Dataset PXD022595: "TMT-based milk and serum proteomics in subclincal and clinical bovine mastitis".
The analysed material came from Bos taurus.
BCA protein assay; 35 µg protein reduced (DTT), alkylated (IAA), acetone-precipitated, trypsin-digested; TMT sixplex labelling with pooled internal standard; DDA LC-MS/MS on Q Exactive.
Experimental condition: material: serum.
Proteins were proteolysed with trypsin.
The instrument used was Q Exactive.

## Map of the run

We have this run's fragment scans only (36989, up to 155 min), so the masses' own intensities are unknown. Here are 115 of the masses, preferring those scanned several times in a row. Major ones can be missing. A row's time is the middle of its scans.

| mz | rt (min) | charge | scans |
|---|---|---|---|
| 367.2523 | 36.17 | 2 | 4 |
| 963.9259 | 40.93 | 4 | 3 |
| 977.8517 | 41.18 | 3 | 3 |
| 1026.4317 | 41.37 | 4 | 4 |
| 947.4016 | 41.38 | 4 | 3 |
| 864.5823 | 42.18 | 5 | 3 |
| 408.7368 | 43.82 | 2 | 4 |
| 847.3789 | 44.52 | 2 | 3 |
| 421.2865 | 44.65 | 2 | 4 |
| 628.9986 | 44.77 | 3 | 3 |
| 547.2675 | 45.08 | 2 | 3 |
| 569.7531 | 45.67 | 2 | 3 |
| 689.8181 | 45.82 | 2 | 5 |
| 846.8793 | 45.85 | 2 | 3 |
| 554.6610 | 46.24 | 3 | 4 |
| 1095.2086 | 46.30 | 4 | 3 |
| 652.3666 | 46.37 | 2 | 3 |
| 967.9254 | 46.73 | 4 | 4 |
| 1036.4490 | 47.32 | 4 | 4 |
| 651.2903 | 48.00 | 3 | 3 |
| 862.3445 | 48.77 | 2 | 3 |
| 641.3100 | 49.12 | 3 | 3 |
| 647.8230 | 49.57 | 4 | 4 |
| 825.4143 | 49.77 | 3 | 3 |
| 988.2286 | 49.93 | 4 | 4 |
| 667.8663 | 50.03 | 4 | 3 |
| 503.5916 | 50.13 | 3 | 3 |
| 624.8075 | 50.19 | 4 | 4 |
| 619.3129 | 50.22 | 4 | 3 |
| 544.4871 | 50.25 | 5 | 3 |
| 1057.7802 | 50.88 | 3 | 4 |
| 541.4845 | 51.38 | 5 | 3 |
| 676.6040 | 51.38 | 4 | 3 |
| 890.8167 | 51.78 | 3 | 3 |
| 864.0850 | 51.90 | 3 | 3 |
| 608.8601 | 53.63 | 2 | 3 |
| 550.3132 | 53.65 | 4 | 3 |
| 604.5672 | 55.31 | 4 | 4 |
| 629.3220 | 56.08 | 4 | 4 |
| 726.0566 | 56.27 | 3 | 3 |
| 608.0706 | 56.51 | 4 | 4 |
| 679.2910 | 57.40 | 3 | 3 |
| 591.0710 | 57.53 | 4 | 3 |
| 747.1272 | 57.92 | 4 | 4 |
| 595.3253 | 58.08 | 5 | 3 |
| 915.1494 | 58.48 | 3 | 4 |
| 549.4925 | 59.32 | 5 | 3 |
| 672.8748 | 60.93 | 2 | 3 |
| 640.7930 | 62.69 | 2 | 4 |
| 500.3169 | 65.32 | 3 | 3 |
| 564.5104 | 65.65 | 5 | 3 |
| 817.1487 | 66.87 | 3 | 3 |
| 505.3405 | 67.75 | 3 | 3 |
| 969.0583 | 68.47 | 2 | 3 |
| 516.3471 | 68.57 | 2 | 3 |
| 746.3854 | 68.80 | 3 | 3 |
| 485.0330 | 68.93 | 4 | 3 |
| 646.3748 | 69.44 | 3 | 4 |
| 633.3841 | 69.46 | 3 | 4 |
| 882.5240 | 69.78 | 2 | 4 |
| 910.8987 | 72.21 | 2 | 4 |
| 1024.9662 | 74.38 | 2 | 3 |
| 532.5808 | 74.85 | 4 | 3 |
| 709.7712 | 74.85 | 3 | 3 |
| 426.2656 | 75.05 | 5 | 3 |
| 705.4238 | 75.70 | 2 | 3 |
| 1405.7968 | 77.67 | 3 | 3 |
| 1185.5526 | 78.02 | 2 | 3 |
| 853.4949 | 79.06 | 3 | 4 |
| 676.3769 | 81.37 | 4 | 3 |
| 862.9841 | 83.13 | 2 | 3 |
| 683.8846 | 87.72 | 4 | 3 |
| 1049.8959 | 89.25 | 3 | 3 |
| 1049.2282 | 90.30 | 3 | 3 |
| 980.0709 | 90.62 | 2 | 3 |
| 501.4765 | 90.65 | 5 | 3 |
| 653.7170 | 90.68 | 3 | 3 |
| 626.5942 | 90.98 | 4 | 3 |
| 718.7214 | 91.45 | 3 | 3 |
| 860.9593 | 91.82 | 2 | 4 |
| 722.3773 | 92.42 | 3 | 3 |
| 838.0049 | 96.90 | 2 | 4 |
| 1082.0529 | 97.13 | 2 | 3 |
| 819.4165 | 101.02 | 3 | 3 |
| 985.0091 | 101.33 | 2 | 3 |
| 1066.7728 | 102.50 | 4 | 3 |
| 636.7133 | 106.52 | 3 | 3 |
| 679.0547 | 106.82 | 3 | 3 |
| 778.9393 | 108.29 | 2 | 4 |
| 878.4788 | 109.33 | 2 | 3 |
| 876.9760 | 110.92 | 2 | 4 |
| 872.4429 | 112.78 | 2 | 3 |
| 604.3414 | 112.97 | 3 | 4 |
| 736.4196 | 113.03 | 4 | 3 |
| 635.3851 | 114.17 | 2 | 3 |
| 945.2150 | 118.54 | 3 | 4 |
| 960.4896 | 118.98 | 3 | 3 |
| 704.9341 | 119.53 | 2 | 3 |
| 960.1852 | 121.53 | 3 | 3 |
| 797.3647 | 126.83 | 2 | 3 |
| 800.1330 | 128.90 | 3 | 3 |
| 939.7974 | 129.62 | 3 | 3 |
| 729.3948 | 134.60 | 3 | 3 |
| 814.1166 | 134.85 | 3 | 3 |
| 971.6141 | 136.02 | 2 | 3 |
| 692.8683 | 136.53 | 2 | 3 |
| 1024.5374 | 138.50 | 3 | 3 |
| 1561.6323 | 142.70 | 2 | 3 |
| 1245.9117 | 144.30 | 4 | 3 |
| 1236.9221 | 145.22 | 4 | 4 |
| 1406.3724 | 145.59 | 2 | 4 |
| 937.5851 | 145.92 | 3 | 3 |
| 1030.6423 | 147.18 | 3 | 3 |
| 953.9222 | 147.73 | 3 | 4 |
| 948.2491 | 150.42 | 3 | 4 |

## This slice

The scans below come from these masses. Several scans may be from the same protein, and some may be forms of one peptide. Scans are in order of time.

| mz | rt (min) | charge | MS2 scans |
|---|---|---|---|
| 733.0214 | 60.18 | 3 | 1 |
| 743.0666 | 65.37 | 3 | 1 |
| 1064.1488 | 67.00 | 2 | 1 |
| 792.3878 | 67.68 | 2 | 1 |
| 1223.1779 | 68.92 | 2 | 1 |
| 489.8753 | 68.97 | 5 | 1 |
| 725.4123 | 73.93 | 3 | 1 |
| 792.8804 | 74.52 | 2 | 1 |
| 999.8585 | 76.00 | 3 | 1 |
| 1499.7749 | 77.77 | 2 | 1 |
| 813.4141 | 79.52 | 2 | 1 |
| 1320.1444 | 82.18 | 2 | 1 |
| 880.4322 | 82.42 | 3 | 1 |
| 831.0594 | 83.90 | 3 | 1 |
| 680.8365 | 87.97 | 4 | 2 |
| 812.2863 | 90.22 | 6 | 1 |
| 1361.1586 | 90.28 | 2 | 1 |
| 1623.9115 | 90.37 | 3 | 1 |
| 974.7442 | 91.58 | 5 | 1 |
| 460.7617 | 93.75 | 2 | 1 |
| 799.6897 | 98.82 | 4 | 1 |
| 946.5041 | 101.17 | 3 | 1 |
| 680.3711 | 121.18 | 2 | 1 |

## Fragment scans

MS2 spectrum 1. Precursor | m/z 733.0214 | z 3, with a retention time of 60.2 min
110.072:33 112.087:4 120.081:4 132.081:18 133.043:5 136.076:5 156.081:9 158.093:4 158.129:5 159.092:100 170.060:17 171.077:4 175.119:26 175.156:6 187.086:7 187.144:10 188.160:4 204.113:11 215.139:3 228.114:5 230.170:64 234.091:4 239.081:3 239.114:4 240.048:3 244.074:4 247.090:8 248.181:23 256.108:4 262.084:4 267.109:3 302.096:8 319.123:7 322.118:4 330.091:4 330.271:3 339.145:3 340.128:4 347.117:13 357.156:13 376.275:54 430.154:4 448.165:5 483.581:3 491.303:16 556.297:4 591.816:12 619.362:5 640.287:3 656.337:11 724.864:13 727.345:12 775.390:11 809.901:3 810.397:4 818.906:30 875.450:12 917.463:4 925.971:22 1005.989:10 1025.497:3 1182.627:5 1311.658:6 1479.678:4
Interpreted peaks: 175.119: y1 +R; 640.287: y5; 556.297: y7^2+ +NK(+229.16); 1182.627: y8 +A; 591.816: y8^2+; 1311.658: y9 +E; 656.337: y9^2+; 724.864: y10^2+ +H; 775.390: y11^2+ +T; 818.906: y12^2+ +S; 875.450: y13^2+ +I; 925.971: y14^2+ +T; 1005.989: y15^2+ +C(+57.02); 347.117: b2 +WC(+57.02); 448.165: b3 +T; 158.093: y1-NH3; 809.901: y12-H2O^2+; 810.397: y12-NH3^2+; 917.463: y14-NH3^2+; 430.154: b3-H2O; 319.123: a2; 727.345: precursor-NH3^3+; 187.144: internal TI-CO; 215.139: internal TI; 234.091: internal C(+57.02)T-CO; 239.114: internal TH; 244.074: internal C(+57.02)T-H2O; 262.084: internal C(+57.02)T; 267.109: internal HE; 110.072: imm H; 112.087: imm R-NH3; 120.081: imm F; 133.043: imm C(cam); 159.092: imm W; 230.170: tag ion
Leading candidate: WC(+57.02)TISTHEANK(+229.16)C(+57.02)ASFR 99%
From: Serotransferrin (TF, Q29443)

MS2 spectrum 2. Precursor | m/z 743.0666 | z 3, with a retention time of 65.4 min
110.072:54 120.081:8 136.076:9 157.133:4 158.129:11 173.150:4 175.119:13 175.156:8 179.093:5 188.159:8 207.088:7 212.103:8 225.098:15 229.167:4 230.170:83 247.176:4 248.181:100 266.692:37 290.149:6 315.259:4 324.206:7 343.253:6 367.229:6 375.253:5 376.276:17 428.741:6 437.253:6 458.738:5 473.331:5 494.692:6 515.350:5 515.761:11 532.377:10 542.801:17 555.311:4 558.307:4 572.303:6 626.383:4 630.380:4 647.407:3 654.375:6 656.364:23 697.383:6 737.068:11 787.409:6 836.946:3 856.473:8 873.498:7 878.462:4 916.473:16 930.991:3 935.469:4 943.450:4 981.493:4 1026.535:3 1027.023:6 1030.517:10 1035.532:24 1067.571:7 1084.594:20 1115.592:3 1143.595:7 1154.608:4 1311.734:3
Interpreted peaks: 376.276: y1 +K(+229.16); 532.377: y2 +R; 266.692: y2^2+; 647.407: y3 +D; 324.206: y3^2+; 873.498: y5 +PE; 437.253: y5^2+; 1084.594: y7 +PN; 542.801: y7^2+; 656.364: y9^2+ +NL; 787.409: y11^2+ +FD; 836.946: y12^2+ +V; 930.991: y14^2+ +ST; 367.229: b1 +(+229.16)-H; 555.311: b3 +ST; 654.375: b4 +V; 916.473: b6 +FD; 458.738: b6^2+; 1030.517: b7 +N; 515.761: b7^2+; 1143.595: b8 +L; 572.303: b8^2+; 515.350: y2-NH3; 630.380: y3-NH3; 856.473: y5-NH3; 428.741: y5-NH3^2+; 1067.571: y7-NH3; 878.462: y13-H2O^2+; 626.383: a4; 737.068: precursor-H2O^3+; 212.103: internal PN; 110.072: imm H; 120.081: imm F; 230.170: tag ion
Leading candidate: (+229.16)-HSTVFDNLPNPEDRK(+229.16) 99%
From: Serotransferrin (TF, Q29443)

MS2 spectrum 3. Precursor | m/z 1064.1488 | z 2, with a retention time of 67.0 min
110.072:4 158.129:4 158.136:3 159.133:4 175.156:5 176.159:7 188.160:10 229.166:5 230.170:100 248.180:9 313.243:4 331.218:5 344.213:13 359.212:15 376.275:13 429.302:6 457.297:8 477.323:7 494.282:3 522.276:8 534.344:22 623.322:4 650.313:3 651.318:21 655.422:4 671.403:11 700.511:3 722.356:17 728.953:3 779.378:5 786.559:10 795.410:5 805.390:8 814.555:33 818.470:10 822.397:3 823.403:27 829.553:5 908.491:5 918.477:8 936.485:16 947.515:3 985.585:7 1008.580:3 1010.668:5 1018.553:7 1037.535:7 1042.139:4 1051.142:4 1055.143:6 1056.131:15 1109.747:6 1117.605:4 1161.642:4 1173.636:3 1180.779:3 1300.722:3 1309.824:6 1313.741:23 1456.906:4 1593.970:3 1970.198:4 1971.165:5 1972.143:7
Interpreted peaks: 376.275: y1 +K(+229.16); 477.323: y2 +T; 534.344: y3 +G; 671.403: y4 +H; 818.470: y5 +F; 947.515: y6 +E; 1018.553: y7 +A; 1313.741: y10 +PVV; 344.213: b1 +(+229.16)-N; 457.297: b2 +L; 814.555: b3 +K(+229.16); 1010.668: b5 +PV; 1109.747: b6 +V; 1180.779: b7 +A; 1309.824: b8 +E; 655.422: b8^2+; 728.953: b9^2+ +F; 429.302: a2; 786.559: a3; 1055.143: precursor-H2O^2+; 110.072: imm H; 230.170: tag ion
Leading candidate: (+229.16)-NLK(+229.16)PVVAEFHGTK(+229.16) 99%
From: Serotransferrin (TF, Q29443)

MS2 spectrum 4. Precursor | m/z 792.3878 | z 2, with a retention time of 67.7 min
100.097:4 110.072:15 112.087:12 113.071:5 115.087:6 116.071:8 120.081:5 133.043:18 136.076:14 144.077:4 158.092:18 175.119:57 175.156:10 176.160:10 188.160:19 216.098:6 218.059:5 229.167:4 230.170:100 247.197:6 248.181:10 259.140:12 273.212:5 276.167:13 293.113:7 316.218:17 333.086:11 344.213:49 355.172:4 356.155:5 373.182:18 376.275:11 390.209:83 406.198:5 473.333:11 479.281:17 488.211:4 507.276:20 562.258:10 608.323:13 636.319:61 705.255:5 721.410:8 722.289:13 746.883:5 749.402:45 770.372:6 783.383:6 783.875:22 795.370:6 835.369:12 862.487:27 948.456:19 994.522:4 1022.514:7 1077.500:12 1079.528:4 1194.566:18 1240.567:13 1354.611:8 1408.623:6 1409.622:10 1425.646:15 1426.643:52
Interpreted peaks: 175.119: y1 +R; 276.167: y2 +T; 390.209: y3 +N; 562.258: y5 +GD; 722.289: y6 +C(+57.02); 835.369: y7 +L; 948.456: y8 +L; 1077.500: y9 +E; 1240.567: y10 +Y; 344.213: b1 +(+229.16)-N; 507.276: b2 +Y; 636.319: b3 +E; 749.402: b4 +L; 862.487: b5 +L; 1022.514: b6 +C(+57.02); 1194.566: b8 +GD; 158.092: y1-NH3; 259.140: y2-NH3; 373.182: y3-NH3; 488.211: y4-NH3; 705.255: y6-NH3; 316.218: a1; 479.281: a2; 608.323: a3; 721.410: a4; 994.522: a6; 783.383: precursor-H2O^2+; 783.875: precursor-NH3^2+; 216.098: internal NT; 218.059: internal C(+57.02)G; 293.113: internal YE; 333.086: internal C(+57.02)GD; 406.198: internal YEL; 112.087: imm R-NH3; 133.043: imm C(cam); 136.076: imm Y; 230.170: tag ion
Leading candidate: (+229.16)-NYELLC(+57.02)GDNTR 99%
From: Serotransferrin (TF, Q29443)

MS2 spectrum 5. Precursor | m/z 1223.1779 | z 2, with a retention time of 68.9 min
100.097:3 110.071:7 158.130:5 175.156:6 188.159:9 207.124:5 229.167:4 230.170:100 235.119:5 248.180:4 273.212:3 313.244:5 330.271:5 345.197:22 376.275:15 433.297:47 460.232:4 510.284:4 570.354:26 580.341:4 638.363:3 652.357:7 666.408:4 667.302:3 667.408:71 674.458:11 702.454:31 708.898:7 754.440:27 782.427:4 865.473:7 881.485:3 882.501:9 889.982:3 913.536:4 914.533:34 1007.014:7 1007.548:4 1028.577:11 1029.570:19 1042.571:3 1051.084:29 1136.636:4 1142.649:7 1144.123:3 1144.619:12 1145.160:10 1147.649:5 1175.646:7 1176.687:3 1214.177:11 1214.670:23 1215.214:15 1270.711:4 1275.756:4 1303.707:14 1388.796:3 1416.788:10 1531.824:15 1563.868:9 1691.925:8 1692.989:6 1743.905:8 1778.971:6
Interpreted peaks: 376.275: y1 +K(+229.16); 433.297: y2 +G; 570.354: y3 +H; 667.408: y4 +P; 754.440: y5 +S; 882.501: y6 +Q; 1029.570: y7 +F; 1142.649: y8 +L; 1270.711: y9 +Q; 1531.824: y11 +NF; 1743.905: y13 +PD; 1051.084: y14^2+ +K(+229.16); 345.197: b1 +(+229.16)-D; 702.454: b2 +K(+229.16); 914.533: b4 +PD; 1028.577: b5 +N; 1175.646: b6 +F; 1303.707: b7 +Q; 652.357: b7^2+; 1416.788: b8 +L; 708.898: b8^2+; 1563.868: b9 +F; 782.427: b9^2+; 1691.925: b10 +Q; 889.982: b11^2+ +S; 865.473: y6-NH3; 1042.571: y14-NH3^2+; 674.458: a2; 1147.649: a6; 1388.796: a8; 1214.177: precursor-H2O^2+; 1214.670: precursor-NH3^2+; 207.124: internal PH-CO; 235.119: internal PH; 110.071: imm H; 230.170: tag ion
Leading candidate: (+229.16)-DK(+229.16)PDNFQLFQSPHGK(+229.16) 99%
From: Serotransferrin (TF, Q29443)

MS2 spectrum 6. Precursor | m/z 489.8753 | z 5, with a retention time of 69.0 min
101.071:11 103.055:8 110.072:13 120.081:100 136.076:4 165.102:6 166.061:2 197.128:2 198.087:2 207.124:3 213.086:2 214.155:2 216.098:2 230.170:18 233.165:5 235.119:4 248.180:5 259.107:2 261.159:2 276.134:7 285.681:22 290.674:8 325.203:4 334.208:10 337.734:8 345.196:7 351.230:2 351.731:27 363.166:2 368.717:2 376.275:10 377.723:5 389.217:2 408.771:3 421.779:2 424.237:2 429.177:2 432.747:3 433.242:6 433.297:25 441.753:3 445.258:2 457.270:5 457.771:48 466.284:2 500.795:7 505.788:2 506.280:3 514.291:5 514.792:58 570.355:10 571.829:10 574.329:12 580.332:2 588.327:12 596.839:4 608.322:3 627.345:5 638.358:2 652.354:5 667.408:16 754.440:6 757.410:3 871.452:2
Same neutral mass as scan 5, in a different charge state and at about the same time. Shared peaks include scan 5's b1, b7^2+, y1, y2, y3, y4 and y5.
Interpreted peaks: 376.275: y1 +K(+229.16); 433.297: y2 +G; 570.355: y3 +H; 285.681: y3^2+; 667.408: y4 +P; 334.208: y4^2+; 754.440: y5 +S; 377.723: y5^2+; 441.753: y6^2+ +Q; 571.829: y8^2+ +LF; 424.237: y9^3+ +Q; 345.196: b1 +(+229.16)-D; 351.731: b2^2+ +K(+229.16); 457.771: b4^2+ +PD; 514.792: b5^2+ +N; 588.327: b6^2+ +F; 652.354: b7^2+ +Q; 368.717: y5-H2O^2+; 432.747: y6-H2O^2+; 433.242: y6-NH3^2+; 627.345: y9-NH3^2+; 757.410: y11-H2O^2+; 505.788: b5-H2O^2+; 506.280: b5-NH3^2+; 198.087: internal QS-H2O; 207.124: internal PH-CO; 213.086: internal PD; 216.098: internal QS; 233.165: internal LF-CO; 235.119: internal PH; 261.159: internal LF; 276.134: internal FQ; 363.166: internal FQS; 389.217: internal FQL; 101.071: imm Q; 110.072: imm H; 120.081: imm F; 230.170: tag ion
Leading candidate: (+229.16)-DK(+229.16)PDNFQLFQSPHGK(+229.16) 99%
From: Serotransferrin (TF, Q29443)

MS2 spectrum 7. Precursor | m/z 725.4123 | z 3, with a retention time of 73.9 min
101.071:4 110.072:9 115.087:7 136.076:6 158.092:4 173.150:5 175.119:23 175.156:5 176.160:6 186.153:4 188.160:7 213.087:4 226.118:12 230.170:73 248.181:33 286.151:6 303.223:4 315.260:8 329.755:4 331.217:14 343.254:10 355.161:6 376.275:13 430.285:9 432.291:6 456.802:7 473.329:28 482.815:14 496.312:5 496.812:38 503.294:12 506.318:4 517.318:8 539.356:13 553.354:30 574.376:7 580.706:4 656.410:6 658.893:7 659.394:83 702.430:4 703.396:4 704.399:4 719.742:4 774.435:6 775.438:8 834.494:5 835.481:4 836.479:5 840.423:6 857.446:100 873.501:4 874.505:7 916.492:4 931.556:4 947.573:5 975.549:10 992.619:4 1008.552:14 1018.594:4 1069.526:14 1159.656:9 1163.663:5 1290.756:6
Interpreted peaks: 175.119: y1 +R; 503.294: y4 +SIQ; 857.446: y7 +PQE; 1069.526: y9 +PD; 916.492: y13^2+; 343.254: b1 +(+229.16)-L; 506.318: b2 +Y; 432.291: b3^2+ +K(+229.16); 992.619: b4 +E; 496.812: b4^2+; 553.354: b5^2+ +L; 659.394: b7^2+ +PD; 836.479: b10^2+ +PQE; 158.092: y1-NH3; 286.151: y2-NH3; 840.423: y7-NH3; 315.260: a1; 719.742: precursor-NH3^3+; 213.087: internal PD; 226.118: internal PQ; 355.161: internal PQE; 101.071: imm Q; 136.076: imm Y; 230.170: tag ion
Leading candidate: (+229.16)-LYK(+229.16)ELPDPQESIQR 99%
From: Serotransferrin (TF, Q29443)
Apparently also in the isolation window: (+229.16)-TVSWAVTPK(+229.16) (2+), giving 376.275: y1; 430.285: b2; 473.329: y2; 517.318: b3; 574.376: y3; 703.396: b4; 774.435: b5; 873.501: b6

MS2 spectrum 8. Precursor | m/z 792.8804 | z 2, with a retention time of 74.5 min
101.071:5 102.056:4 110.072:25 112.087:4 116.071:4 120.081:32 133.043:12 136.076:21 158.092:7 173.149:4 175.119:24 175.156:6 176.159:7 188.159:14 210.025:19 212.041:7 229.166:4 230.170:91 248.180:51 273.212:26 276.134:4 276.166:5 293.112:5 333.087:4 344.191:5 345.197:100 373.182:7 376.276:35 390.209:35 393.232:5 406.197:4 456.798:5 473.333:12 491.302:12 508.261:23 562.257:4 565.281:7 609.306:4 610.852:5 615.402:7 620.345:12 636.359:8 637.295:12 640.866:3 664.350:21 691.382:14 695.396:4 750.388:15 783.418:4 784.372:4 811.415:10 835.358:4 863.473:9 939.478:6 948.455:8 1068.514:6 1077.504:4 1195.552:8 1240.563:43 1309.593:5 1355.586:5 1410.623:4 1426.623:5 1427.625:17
Against scan 4, this peptide measures about 0.99 Da heavier. Shared peaks include scan 4's y1, y2, y3, y5, y8, y9 and y10. Moved by the same mass: that scan's b1 to 345.197, b2 to 508.261, b4 to 750.388, b5 to 863.473, b8 to 1195.552.
Interpreted peaks: 175.119: y1 +R; 276.166: y2 +T; 390.209: y3 +N; 562.257: y5 +GD; 948.455: y8 +LLC(+57.02); 1077.504: y9 +E; 1240.563: y10 +Y; 345.197: b1 +(+229.16)-N(+0.98); 508.261: b2 +Y; 750.388: b4 +EL; 863.473: b5 +L; 1195.552: b8 +C(+57.02)GD; 1309.593: b9 +N; 158.092: y1-NH3; 373.182: y3-NH3; 609.306: a3; 784.372: precursor-NH3^2+; 333.087: internal C(+57.02)GD; 406.197: internal YEL; 102.056: imm E; 112.087: imm R-NH3; 133.043: imm C(cam); 136.076: imm Y; 230.170: tag ion
Leading candidate: (+229.16)-N(+0.98)YELLC(+57.02)GDNTR 99%
From: Serotransferrin (TF, Q29443)

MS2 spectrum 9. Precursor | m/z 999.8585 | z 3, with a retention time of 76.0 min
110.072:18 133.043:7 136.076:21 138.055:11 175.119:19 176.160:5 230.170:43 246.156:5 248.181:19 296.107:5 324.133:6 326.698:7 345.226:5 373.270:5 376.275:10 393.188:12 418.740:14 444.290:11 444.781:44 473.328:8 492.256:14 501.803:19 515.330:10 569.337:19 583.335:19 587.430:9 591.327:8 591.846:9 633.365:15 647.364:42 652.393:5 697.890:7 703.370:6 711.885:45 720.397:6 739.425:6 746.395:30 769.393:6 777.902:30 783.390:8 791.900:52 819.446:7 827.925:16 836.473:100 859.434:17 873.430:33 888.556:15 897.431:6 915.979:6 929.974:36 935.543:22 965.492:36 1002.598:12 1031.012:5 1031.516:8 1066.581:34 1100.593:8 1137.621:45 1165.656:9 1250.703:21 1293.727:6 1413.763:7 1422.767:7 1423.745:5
Interpreted peaks: 175.119: y1 +R; 246.156: y2 +A; 345.226: y3 +V; 444.290: y4 +V; 515.330: y5 +A; 652.393: y6 +H; 326.698: y6^2+; 739.425: y7 +S; 836.473: y8 +P; 418.740: y8^2+; 935.543: y9 +V; 1066.581: y10 +M; 1137.621: y11 +A; 1250.703: y12 +L; 1413.763: y13 +Y; 587.430: b1 +(+229.16)-K(+229.16); 888.556: b4 +SVD; 444.781: b4^2+; 1002.598: b5 +N; 501.803: b5^2+; 1165.656: b6 +Y; 583.335: b6^2+; 1293.727: b7 +Q; 647.364: b7^2+; 1422.767: b8 +E; 711.885: b8^2+; 791.900: b9^2+ +C(+57.02); 873.430: b10^2+ +Y; 929.974: b11^2+ +L; 965.492: b12^2+ +A; 1031.012: b13^2+ +M; 819.446: y8-NH3; 703.370: b8-NH3^2+; 783.390: b9-NH3^2+; 393.188: internal PSHA; 492.256: internal PSHAV; 591.327: internal PSHAVV; 110.072: imm H; 133.043: imm C(cam); 136.076: imm Y; 230.170: tag ion; 1031.516: b13^2+ isotope
Leading candidate: (+229.16)-K(+229.16)SVDNYQEC(+57.02)YLAMVPSHAVVAR via the M+2 peak 99%
From: a variant or close relative of Serotransferrin (TF, Q29443)

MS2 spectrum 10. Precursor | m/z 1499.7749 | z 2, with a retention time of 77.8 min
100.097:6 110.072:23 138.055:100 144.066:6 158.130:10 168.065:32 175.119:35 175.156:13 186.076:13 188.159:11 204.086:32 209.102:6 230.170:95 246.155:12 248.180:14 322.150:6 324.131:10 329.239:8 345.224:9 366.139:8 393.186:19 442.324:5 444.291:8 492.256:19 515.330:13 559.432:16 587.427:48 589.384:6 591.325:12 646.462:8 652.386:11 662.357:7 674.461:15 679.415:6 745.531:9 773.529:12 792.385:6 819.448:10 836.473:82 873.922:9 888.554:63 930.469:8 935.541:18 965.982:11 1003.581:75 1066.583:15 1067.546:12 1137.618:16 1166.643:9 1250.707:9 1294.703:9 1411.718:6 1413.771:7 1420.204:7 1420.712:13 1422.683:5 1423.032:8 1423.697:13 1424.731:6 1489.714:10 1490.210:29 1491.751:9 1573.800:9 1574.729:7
Interpreted peaks: 175.119: y1 +R; 246.155: y2 +A; 345.224: y3 +V; 444.291: y4 +V; 515.330: y5 +A; 652.386: y6 +H; 836.473: y8 +PS; 935.541: y9 +V; 1066.583: y10 +M; 1137.618: y11 +A; 1250.707: y12 +L; 1413.771: y13 +Y; 1573.800: y14 +C(+57.02); 587.427: b1 +(+229.16)-K(+229.16); 674.461: b2 +S; 773.529: b3 +V; 888.554: b4 +D; 1003.581: b5 +D; 1166.643: b6 +Y; 1294.703: b7 +Q; 930.469: b11^2+; 965.982: b12^2+ +A; 1411.718: b21^2+; 819.448: y8-NH3; 559.432: a1; 646.462: a2; 745.531: a3; 209.102: internal HA; 322.150: internal PSH; 393.186: internal PSHA; 492.256: internal PSHAV; 591.325: internal PSHAVV; 110.072: imm H; 230.170: tag ion
Leading candidate: (+229.16)-K(+229.16)SVDDYQEC(+57.02)YLAMVPSHAVVAR via the M+2 peak 99%
From: Serotransferrin (TF, Q29443)

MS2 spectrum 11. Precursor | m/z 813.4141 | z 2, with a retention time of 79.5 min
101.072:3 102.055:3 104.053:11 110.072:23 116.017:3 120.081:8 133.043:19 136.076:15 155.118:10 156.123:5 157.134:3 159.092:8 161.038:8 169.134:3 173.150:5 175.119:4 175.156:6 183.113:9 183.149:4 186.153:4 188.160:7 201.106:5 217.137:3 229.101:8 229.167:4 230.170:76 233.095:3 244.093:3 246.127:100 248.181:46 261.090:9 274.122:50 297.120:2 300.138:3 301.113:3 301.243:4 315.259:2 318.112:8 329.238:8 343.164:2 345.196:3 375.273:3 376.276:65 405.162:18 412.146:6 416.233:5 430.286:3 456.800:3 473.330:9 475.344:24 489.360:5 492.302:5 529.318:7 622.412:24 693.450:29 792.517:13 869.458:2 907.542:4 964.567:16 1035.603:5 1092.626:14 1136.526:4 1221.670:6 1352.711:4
Interpreted peaks: 376.276: y1 +K(+229.16); 475.344: y2 +V; 622.412: y3 +F; 693.450: y4 +A; 792.517: y5 +V; 907.542: y6 +D; 964.567: y7 +G; 1035.603: y8 +A; 1092.626: y9 +G; 1221.670: y10 +E; 1352.711: y11 +M; 274.122: b2 +C(+57.02)L; 405.162: b3 +M; 133.043: a1; 246.127: a2; 233.095: internal ME-CO; 244.093: internal AGD; 261.090: internal ME; 301.113: internal GAGD; 318.112: internal MEG; 102.055: imm E; 104.053: imm M; 120.081: imm F; 230.170: tag ion
Leading candidate: C(+57.02)LMEGAGDVAFVK(+229.16) 99%
From: Serotransferrin (TF, Q29443)

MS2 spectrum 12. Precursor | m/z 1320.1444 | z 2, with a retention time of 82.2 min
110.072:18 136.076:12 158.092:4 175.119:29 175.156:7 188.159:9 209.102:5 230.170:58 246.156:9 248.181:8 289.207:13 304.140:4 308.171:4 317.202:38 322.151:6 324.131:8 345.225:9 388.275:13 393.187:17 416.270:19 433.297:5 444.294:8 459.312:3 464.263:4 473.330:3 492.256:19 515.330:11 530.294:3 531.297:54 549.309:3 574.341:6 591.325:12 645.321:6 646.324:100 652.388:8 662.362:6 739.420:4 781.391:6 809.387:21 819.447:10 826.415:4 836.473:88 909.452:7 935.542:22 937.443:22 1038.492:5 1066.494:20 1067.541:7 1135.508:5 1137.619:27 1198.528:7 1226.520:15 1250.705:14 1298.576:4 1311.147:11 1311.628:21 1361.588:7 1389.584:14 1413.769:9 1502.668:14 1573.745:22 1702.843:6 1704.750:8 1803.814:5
Interpreted peaks: 175.119: y1 +R; 246.156: y2 +A; 345.225: y3 +V; 444.294: y4 +V; 515.330: y5 +A; 652.388: y6 +H; 739.420: y7 +S; 836.473: y8 +P; 935.542: y9 +V; 1137.619: y11 +AM; 1250.705: y12 +L; 1413.769: y13 +Y; 1702.843: y15 +EC(+57.02); 317.202: b1 +(+229.16)-S; 416.270: b2 +V; 531.297: b3 +D; 646.324: b4 +D; 809.387: b5 +Y; 937.443: b6 +Q; 1066.494: b7 +E; 1226.520: b8 +C(+57.02); 1389.584: b9 +Y; 1502.668: b10 +L; 1704.750: b12 +AM; 1803.814: b13 +V; 158.092: y1-NH3; 819.447: y8-NH3; 289.207: a1; 388.275: a2; 781.391: a5; 909.452: a6; 1038.492: a7; 1198.528: a8; 1361.588: a9; 1311.147: precursor-H2O^2+; 1311.628: precursor-NH3^2+; 209.102: internal HA; 304.140: internal PSH-H2O; 308.171: internal HAV; 322.151: internal PSH; 393.187: internal PSHA; 492.256: internal PSHAV; 591.325: internal PSHAVV; 110.072: imm H; 136.076: imm Y; 230.170: tag ion
Leading candidate: (+229.16)-SVDDYQEC(+57.02)YLAMVPSHAVVAR 99%
From: Serotransferrin (TF, Q29443)

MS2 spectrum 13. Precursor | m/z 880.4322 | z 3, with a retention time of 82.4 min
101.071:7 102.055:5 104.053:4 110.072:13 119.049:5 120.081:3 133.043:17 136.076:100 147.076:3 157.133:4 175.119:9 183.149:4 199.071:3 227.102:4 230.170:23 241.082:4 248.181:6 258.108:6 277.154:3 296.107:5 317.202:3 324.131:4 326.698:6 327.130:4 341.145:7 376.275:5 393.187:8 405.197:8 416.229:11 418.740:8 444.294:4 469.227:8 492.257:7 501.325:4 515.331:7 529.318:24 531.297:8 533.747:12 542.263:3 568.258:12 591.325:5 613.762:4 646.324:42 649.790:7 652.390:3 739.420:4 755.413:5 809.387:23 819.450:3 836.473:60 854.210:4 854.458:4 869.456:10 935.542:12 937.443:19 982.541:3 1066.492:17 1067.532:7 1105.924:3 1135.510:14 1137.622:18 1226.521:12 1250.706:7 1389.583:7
Same neutral mass as scan 12, in a different charge state and at about the same time. Shared peaks include scan 12's y4, y5, y6, y7, y8, y9, y11 and y12.
Interpreted peaks: 175.119: y1 +R; 444.294: y4 +VVA; 515.331: y5 +A; 652.390: y6 +H; 326.698: y6^2+; 739.420: y7 +S; 836.473: y8 +P; 418.740: y8^2+; 935.542: y9 +V; 1137.622: y11 +AM; 1250.706: y12 +L; 317.202: b1 +(+229.16)-S; 531.297: b3 +VD; 646.324: b4 +D; 809.387: b5 +Y; 937.443: b6 +Q; 1066.492: b7 +E; 1226.521: b8 +C(+57.02); 1389.583: b9 +Y; 819.450: y8-NH3; 258.108: internal QE; 277.154: internal YL; 393.187: internal PSHA; 492.257: internal PSHAV; 591.325: internal PSHAVV; 101.071: imm Q; 102.055: imm E; 104.053: imm M; 110.072: imm H; 133.043: imm C(cam); 136.076: imm Y; 230.170: tag ion
Leading candidate: (+229.16)-SVDDYQEC(+57.02)YLAMVPSHAVVAR 99%
From: Serotransferrin (TF, Q29443)

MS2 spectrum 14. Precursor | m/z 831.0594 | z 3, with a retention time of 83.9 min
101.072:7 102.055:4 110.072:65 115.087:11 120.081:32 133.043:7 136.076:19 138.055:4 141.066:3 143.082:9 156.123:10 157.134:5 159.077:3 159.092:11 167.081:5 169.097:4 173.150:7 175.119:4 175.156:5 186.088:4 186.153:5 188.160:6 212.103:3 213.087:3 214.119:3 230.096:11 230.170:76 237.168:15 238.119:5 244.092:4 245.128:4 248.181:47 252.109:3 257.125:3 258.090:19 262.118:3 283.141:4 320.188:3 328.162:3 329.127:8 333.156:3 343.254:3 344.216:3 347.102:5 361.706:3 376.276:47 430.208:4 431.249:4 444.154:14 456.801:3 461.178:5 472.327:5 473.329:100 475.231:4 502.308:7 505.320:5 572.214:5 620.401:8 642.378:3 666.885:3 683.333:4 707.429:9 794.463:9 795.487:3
Interpreted peaks: 376.276: y1 +K(+229.16); 473.329: y2 +P; 237.168: y2^2+; 620.401: y3 +F; 707.429: y4 +S; 794.463: y5 +S; 683.333: y10^2+; 143.082: b2 +AA; 214.119: b3 +A; 328.162: b4 +N; 475.231: b5 +F; 115.087: a2; 257.125: internal AAN; 329.127: internal PC(+57.02)A; 333.156: internal ANF; 347.102: internal C(+57.02)AD; 444.154: internal PC(+57.02)AD; 572.214: internal PC(+57.02)ADQ; 101.072: imm Q; 120.081: imm F; 133.043: imm C(cam); 230.170: tag ion
Leading candidate: AAANFFSASC(+57.02)VPC(+57.02)ADQSSFPK(+229.16) 99%
From: Serotransferrin (TF, Q29443)

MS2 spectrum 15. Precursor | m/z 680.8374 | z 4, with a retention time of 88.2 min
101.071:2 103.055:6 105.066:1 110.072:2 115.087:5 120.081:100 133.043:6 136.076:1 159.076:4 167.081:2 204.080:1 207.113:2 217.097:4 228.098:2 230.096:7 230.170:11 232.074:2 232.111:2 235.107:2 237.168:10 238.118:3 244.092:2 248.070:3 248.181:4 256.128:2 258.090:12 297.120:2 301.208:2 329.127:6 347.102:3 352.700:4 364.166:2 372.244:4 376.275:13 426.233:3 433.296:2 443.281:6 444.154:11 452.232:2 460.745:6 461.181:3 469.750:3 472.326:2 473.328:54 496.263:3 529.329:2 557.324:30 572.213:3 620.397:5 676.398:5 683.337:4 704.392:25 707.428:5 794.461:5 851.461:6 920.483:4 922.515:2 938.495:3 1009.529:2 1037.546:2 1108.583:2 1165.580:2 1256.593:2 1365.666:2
Compared with scan 14, this peptide measures about 229.16 Da heavier. The peaks in common include that scan's y1, y2, y2^2+, y3, y4, y5 and y10^2+. Shifted by that mass: scan 14's b2 to 372.244, b3 to 443.281, b4 to 557.324, b5 to 704.392.
Interpreted peaks: 376.275: y1 +K(+229.16); 473.328: y2 +P; 237.168: y2^2+; 620.397: y3 +F; 707.428: y4 +S; 794.461: y5 +S; 922.515: y6 +Q; 1037.546: y7 +D; 1108.583: y8 +A; 1365.666: y10 +PC(+57.02); 683.337: y10^2+; 301.208: b1 +(+229.16)-A; 372.244: b2 +A; 443.281: b3 +A; 557.324: b4 +N; 704.392: b5 +F; 851.461: b6 +F; 938.495: b7 +S; 1009.529: b8 +A; 1256.593: b10 +SC(+57.02); 920.483: b7-H2O; 529.329: a4; 676.398: a5; 159.076: internal SA; 204.080: internal C(+57.02)A-CO; 207.113: internal FS-CO; 217.097: internal FS-H2O; 230.096: internal PC(+57.02)-CO; 232.074: internal C(+57.02)A; 235.107: internal FS; 244.092: internal DQ; 248.070: internal SC(+57.02); 258.090: internal PC(+57.02); 329.127: internal PC(+57.02)A; 347.102: internal C(+57.02)AD; 444.154: internal PC(+57.02)AD; 572.213: internal PC(+57.02)ADQ; 101.071: imm Q; 120.081: imm F; 133.043: imm C(cam); 230.170: tag ion
Leading candidate: (+229.16)-AAANFFSASC(+57.02)VPC(+57.02)ADQSSFPK(+229.16) 99%
From: Serotransferrin (TF, Q29443)

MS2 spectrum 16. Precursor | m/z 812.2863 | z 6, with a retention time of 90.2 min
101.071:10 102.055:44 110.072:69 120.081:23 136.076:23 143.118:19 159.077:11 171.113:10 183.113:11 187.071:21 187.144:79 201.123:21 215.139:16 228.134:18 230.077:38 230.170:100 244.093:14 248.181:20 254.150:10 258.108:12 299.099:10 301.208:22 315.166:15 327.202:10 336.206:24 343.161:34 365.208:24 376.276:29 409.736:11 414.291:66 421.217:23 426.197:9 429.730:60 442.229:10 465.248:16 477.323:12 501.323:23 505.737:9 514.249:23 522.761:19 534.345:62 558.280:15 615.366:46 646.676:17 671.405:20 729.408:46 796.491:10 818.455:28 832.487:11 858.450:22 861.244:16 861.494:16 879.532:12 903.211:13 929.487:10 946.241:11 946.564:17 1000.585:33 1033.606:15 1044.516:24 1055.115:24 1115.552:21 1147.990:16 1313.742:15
Relative to scan 3, the neutral mass is about 2741.39 Da heavier. Shared peaks include scan 3's y1, y2, y3, y4 and y10.
Interpreted peaks: 376.276: y1 +K(+229.16); 477.323: y2 +T; 534.345: y3 +G; 671.405: y4 +H; 336.206: y4^2+; 409.736: y5^2+ +F; 1313.742: y10; 1055.115: y15^2+; 879.532: y18^3+ +GLK(+229.16); 903.211: y19^3+ +A; 1000.585: y21^3+ +YE; 1033.606: y22^3+ +V; 301.208: b1 +(+229.16)-A; 414.291: b2 +I; 501.323: b3 +S; 615.366: b4 +N; 729.408: b5 +N; 858.450: b6 +E; 929.487: b7 +A; 1044.516: b8 +D; 1115.552: b9 +A; 327.202: y4-H2O^2+; 143.118: internal AV-CO; 159.077: internal GT; 171.113: internal AV; 183.113: internal IS-H2O; 187.071: internal AD; 187.144: internal TL-CO; 201.123: internal IS; 215.139: internal TL; 228.134: internal NL; 230.077: internal DGG; 244.093: internal NE; 258.108: internal ADA; 315.166: internal ISN; 343.161: internal LDGG; 796.491: internal PNNLK(+229.16); 102.055: imm E; 110.072: imm H; 120.081: imm F; 136.076: imm Y; 230.170: tag ion
Leading candidate: (+229.16)-AISNNEADAVTLDGGLVYEAGLK(+229.16)PNNLK(+229.16)PVVAEFHGTK(+229.16) 99%
From: Serotransferrin (TF, Q29443)

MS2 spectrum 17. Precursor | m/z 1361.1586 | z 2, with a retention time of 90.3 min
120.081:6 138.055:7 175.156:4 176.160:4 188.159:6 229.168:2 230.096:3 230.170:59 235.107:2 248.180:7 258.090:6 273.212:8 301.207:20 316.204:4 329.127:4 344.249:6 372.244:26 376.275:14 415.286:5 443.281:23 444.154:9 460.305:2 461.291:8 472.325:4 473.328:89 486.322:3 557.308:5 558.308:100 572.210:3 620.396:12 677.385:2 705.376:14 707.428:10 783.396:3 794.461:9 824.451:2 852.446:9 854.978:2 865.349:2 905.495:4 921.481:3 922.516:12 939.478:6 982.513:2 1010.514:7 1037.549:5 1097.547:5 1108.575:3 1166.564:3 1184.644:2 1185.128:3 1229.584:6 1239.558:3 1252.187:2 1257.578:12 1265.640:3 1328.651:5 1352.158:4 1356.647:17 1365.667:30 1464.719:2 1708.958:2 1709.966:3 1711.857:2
Compared with scan 15, this peptide measures about 0.98 Da heavier. Recurring here: that scan's y2, y3, y4, y5, y6, y7, y8 and y10. Moved by the same mass: that scan's b4 to 558.308, b5 to 705.376, b6 to 852.446, b7 to 939.478, b8 to 1010.514.
Interpreted peaks: 376.275: y1 +K(+229.16); 473.328: y2 +P; 620.396: y3 +F; 707.428: y4 +S; 794.461: y5 +S; 922.516: y6 +Q; 1037.549: y7 +D; 1108.575: y8 +A; 1365.667: y10 +PC(+57.02); 301.207: b1 +(+229.16)-A; 372.244: b2 +A; 443.281: b3 +A; 558.308: b4 +N(+0.98); 705.376: b5 +F; 852.446: b6 +F; 939.478: b7 +S; 1010.514: b8 +A; 1097.547: b9 +S; 1257.578: b10 +C(+57.02); 1356.647: b11 +V; 905.495: y6-NH3; 1239.558: b10-H2O; 273.212: a1; 344.249: a2; 415.286: a3; 677.385: a5; 824.451: a6; 982.513: a8; 1229.584: a10; 1328.651: a11; 1352.158: precursor-H2O^2+; 230.096: internal PC(+57.02)-CO; 235.107: internal FS; 258.090: internal PC(+57.02); 329.127: internal PC(+57.02)A; 444.154: internal PC(+57.02)AD; 572.210: internal PC(+57.02)ADQ; 120.081: imm F; 230.170: tag ion
Leading candidate: (+229.16)-AAAN(+0.98)FFSASC(+57.02)VPC(+57.02)ADQSSFPK(+229.16) 99%
From: Serotransferrin (TF, Q29443)

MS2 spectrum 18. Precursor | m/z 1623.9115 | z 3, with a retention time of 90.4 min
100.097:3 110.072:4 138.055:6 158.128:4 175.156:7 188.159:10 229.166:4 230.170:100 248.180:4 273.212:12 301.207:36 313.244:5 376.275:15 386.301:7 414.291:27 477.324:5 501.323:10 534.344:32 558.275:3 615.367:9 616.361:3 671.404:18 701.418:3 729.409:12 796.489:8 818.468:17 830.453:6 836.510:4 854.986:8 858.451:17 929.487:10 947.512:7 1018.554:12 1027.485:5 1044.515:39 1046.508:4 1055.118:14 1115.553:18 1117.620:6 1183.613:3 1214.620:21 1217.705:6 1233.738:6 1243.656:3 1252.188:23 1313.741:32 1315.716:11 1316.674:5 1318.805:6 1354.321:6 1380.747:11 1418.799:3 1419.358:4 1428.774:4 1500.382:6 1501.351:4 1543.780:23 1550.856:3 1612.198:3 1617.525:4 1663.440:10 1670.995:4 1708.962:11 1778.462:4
Interpreted peaks: 376.275: y1 +K(+229.16); 477.324: y2 +T; 534.344: y3 +G; 671.404: y4 +H; 818.468: y5 +F; 947.512: y6 +E; 1018.554: y7 +A; 1117.620: y8 +V; 1313.741: y10 +PV; 1670.995: y11 +K(+229.16); 1055.118: y15^2+; 1233.738: y16^2+ +K(+229.16); 1318.805: y18^2+ +GL; 1354.321: y19^2+ +A; 301.207: b1 +(+229.16)-A; 414.291: b2 +I; 501.323: b3 +S; 615.367: b4 +N; 729.409: b5 +N; 858.451: b6 +E; 929.487: b7 +A; 1044.515: b8 +D; 1115.553: b9 +A; 1214.620: b10 +V; 1543.780: b13 +TLD; 1380.747: b23^2+; 1027.485: b8-NH3; 273.212: a1; 701.418: a5; 830.453: a6; 796.489: internal PNNLK(+229.16); 110.072: imm H; 230.170: tag ion
Leading candidate: (+229.16)-AISNNEADAVTLDGGLVYEAGLK(+229.16)PNNLK(+229.16)PVVAEFHGTK(+229.16) via the M+1 peak 99%
From: Serotransferrin (TF, Q29443)

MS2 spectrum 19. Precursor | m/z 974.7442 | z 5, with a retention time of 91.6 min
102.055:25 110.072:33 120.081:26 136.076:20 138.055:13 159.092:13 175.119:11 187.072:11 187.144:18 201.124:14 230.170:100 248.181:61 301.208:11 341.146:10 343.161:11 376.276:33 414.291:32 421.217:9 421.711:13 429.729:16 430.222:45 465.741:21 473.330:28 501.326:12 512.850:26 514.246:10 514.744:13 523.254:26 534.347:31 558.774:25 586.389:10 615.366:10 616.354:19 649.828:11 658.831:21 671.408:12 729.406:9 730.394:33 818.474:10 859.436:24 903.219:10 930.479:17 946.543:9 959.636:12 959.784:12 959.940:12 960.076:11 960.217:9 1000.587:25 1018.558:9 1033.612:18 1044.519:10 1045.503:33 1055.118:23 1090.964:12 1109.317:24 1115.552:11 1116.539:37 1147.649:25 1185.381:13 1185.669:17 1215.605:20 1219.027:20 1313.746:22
Against scan 16, the neutral mass is about 1.01 Da heavier. Shared peaks include that scan's y1, y3, y4, y10, y15^2+, y19^3+, y21^3+ and y22^3+. Shifted by that mass: scan 16's b7 to 930.479, b8 to 1045.503, b9 to 1116.539.
Interpreted peaks: 376.276: y1 +K(+229.16); 534.347: y3 +GT; 671.408: y4 +H; 818.474: y5 +F; 1018.558: y7 +AE; 1313.746: y10 +PVV; 1055.118: y15^2+; 903.219: y19^3+; 1000.587: y21^3+ +YE; 1033.612: y22^3+ +V; 1109.317: y25^3+ +GGL; 1147.649: y26^3+ +D; 1219.027: y28^3+ +TL; 301.208: b1 +(+229.16)-A; 414.291: b2 +I; 501.326: b3 +S; 616.354: b4 +N(+0.98); 730.394: b5 +N; 859.436: b6 +E; 930.479: b7 +A; 1045.503: b8 +D; 1116.539: b9 +A; 1215.605: b10 +V; 473.330: a3; 187.072: internal AD; 201.124: internal IS; 343.161: internal LDGG; 102.055: imm E; 110.072: imm H; 120.081: imm F; 136.076: imm Y; 230.170: tag ion
Leading candidate: (+229.16)-AISN(+0.98)NEADAVTLDGGLVYEAGLK(+229.16)PNNLK(+229.16)PVVAEFHGTK(+229.16) 65%; or (+229.16)-AISNN(+0.98)EADAVTLDGGLVYEAGLK(+229.16)PNNLK(+229.16)PVVAEFHGTK(+229.16) 35%
Localization is not certain.
From: Serotransferrin (TF, Q29443)

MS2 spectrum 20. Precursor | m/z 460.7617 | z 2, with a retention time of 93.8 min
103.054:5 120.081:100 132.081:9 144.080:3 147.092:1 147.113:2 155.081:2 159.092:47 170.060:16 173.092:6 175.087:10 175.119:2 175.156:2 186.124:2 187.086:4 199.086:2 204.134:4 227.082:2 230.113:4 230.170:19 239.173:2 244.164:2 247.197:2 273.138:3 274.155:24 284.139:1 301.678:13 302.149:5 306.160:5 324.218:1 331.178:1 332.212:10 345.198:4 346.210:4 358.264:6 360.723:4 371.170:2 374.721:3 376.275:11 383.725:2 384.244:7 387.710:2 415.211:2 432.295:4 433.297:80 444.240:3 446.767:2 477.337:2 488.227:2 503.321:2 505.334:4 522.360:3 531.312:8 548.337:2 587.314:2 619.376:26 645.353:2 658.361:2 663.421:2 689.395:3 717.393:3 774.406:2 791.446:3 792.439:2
Interpreted peaks: -
Leading candidate: not identified

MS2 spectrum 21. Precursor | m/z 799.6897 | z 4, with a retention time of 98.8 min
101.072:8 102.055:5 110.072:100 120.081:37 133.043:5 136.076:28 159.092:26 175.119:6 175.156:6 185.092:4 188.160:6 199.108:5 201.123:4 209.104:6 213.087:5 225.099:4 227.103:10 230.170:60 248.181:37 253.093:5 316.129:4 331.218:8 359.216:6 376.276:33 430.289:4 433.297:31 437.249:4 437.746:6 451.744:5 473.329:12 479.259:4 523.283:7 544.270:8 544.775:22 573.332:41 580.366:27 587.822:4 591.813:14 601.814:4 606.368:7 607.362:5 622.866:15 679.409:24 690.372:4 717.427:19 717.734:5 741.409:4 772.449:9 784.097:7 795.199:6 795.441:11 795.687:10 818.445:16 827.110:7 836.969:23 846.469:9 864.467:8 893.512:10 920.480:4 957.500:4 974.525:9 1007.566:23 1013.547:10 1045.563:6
Interpreted peaks: 376.276: y1 +K(+229.16); 433.297: y2 +G; 580.366: y3 +F; 717.427: y4 +H; 359.216: y4^2+; 846.469: y5 +E; 974.525: y6 +Q; 1045.563: y7 +A; 523.283: y7^2+; 591.813: y8^2+ +H; 331.218: b1 +(+229.16)-T; 430.289: b2 +V; 573.332: b7^2+; 622.866: b8^2+ +V; 679.409: b9^2+ +I; 772.449: b10^2+ +W; 836.969: b11^2+ +E; 893.512: b12^2+ +L; 1007.566: b14^2+ +LN(+0.98); 717.734: b15^3+ +H; 741.409: b16^3+ +A; 784.097: b17^3+ +Q; 827.110: b18^3+ +E; 957.500: y6-NH3; 795.441: precursor-NH3^4+; 209.104: internal HA; 225.099: internal N(+0.98)H-CO; 253.093: internal N(+0.98)H; 316.129: internal WE; 479.259: internal LLN(+0.98)H; 101.072: imm Q; 102.055: imm E; 110.072: imm H; 120.081: imm F; 159.092: imm W; 230.170: tag ion; 795.687: precursor-NH3^4+ isotope
Leading candidate: (+229.16)-TVGGK(+229.16)EDVIWELLN(+0.98)HAQEHFGK(+229.16) 95%
From: Serotransferrin (TF, Q29443)

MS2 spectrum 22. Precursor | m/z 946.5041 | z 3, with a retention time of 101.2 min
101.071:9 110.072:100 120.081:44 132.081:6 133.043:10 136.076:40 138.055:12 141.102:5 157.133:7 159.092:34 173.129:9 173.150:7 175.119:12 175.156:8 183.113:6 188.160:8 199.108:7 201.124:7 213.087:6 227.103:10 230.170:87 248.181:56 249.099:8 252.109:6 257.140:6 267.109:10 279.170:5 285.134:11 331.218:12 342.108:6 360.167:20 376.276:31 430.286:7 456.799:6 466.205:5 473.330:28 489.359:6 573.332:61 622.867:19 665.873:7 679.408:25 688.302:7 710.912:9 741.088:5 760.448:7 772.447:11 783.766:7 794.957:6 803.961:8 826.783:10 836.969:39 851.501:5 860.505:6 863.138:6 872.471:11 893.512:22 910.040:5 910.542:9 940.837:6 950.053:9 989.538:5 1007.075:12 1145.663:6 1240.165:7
Compared with scan 21, this peptide measures about 358.24 Da lighter. Shared peaks include that scan's b1, b2, b7^2+, b8^2+, b9^2+, b10^2+, b11^2+ and b12^2+.
Interpreted peaks: 360.167: y3 +HFG; 688.302: y6 +AQE; 331.218: b1 +(+229.16)-T; 430.286: b2 +V; 1145.663: b7; 573.332: b7^2+; 622.867: b8^2+ +V; 679.408: b9^2+ +I; 772.447: b10^2+ +W; 836.969: b11^2+ +E; 893.512: b12^2+ +L; 950.053: b13^2+ +L; 1007.075: b14^2+ +N; 940.837: precursor-NH3^3+; 249.099: internal EH-H2O; 252.109: internal NH; 257.140: internal HF-CO; 267.109: internal EH; 285.134: internal HF; 466.205: internal HAQE; 101.071: imm Q; 110.072: imm H; 120.081: imm F; 159.092: imm W; 230.170: tag ion
Leading candidate: (+229.16)-TVGGK(+229.16)EDVIWELLNHAQEHFG 99%
From: Serotransferrin (TF, Q29443)

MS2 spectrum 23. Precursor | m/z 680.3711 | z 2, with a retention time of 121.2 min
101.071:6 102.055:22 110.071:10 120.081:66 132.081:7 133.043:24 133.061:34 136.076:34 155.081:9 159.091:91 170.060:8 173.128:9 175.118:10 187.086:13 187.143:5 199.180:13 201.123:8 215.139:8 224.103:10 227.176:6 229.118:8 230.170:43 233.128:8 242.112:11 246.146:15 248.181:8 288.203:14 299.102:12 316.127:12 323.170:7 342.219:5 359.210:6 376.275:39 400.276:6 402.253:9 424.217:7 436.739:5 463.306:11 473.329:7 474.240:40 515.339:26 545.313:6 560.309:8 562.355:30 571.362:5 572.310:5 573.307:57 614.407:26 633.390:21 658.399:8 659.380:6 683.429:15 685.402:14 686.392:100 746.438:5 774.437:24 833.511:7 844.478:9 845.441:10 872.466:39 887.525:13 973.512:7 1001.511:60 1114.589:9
Interpreted peaks: 133.061: y1 +N; 246.146: y2 +L; 359.210: b1 +(+229.16)-E; 474.240: b2 +D; 573.307: b3 +V; 686.392: b4 +I; 872.466: b5 +W; 1001.511: b6 +E; 1114.589: b7 +L; 229.118: y2-NH3; 545.313: a3; 658.399: a4; 844.478: a5; 973.512: a6; 102.055: imm E; 159.091: imm W; 230.170: tag ion
Leading candidate: (+229.16)-EDVIWELLN 99%
From: Serotransferrin (TF, Q29443)

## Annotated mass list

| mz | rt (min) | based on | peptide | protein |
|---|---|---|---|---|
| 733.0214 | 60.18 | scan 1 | WC(+57.02)TISTHEANK(+229.16)C(+57.02)ASFR | TF |
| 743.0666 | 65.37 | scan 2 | (+229.16)-HSTVFDNLPNPEDRK(+229.16) | TF |
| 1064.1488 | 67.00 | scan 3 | (+229.16)-NLK(+229.16)PVVAEFHGTK(+229.16) | TF |
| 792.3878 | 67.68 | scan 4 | (+229.16)-NYELLC(+57.02)GDNTR | TF |
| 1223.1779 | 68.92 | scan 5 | (+229.16)-DK(+229.16)PDNFQLFQSPHGK(+229.16) | TF |
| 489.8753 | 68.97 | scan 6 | (+229.16)-DK(+229.16)PDNFQLFQSPHGK(+229.16) | TF |
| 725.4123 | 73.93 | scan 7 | (+229.16)-LYK(+229.16)ELPDPQESIQR | TF |
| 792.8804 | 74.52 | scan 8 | (+229.16)-N(+0.98)YELLC(+57.02)GDNTR | TF |
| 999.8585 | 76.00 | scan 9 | (+229.16)-K(+229.16)SVDNYQEC(+57.02)YLAMVPSHAVVAR via the M+2 peak | a variant or close relative of TF |
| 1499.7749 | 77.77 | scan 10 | (+229.16)-K(+229.16)SVDDYQEC(+57.02)YLAMVPSHAVVAR via the M+2 peak | TF |
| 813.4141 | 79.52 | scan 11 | C(+57.02)LMEGAGDVAFVK(+229.16) | TF |
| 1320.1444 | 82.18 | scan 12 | (+229.16)-SVDDYQEC(+57.02)YLAMVPSHAVVAR | TF |
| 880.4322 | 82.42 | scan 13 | (+229.16)-SVDDYQEC(+57.02)YLAMVPSHAVVAR | TF |
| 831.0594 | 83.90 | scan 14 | AAANFFSASC(+57.02)VPC(+57.02)ADQSSFPK(+229.16) | TF |
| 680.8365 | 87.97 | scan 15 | (+229.16)-AAANFFSASC(+57.02)VPC(+57.02)ADQSSFPK(+229.16) | TF |
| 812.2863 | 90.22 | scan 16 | (+229.16)-AISNNEADAVTLDGGLVYEAGLK(+229.16)PNNLK(+229.16)PVVAEFHGTK(+229.16) | TF |
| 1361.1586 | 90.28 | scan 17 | (+229.16)-AAAN(+0.98)FFSASC(+57.02)VPC(+57.02)ADQSSFPK(+229.16) | TF |
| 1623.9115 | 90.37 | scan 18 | (+229.16)-AISNNEADAVTLDGGLVYEAGLK(+229.16)PNNLK(+229.16)PVVAEFHGTK(+229.16) via the M+1 peak | TF |
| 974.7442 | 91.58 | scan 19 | (+229.16)-AISN(+0.98)NEADAVTLDGGLVYEAGLK(+229.16)PNNLK(+229.16)PVVAEFHGTK(+229.16) (site uncertain) | TF |
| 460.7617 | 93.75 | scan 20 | unknown | - |
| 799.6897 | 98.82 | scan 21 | (+229.16)-TVGGK(+229.16)EDVIWELLN(+0.98)HAQEHFGK(+229.16) | TF |
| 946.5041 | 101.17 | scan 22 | (+229.16)-TVGGK(+229.16)EDVIWELLNHAQEHFG | TF |
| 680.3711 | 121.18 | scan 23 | (+229.16)-EDVIWELLN | TF |

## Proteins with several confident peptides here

- Scans 1, 2, 3, 4, 5, 6, 7, 8, 9, 10, 11, 12, 13, 14, 15, 16, 17, 18, 19, 21, 22 and 23: 15 peptides of Serotransferrin (TF, Q29443) or of its close relatives.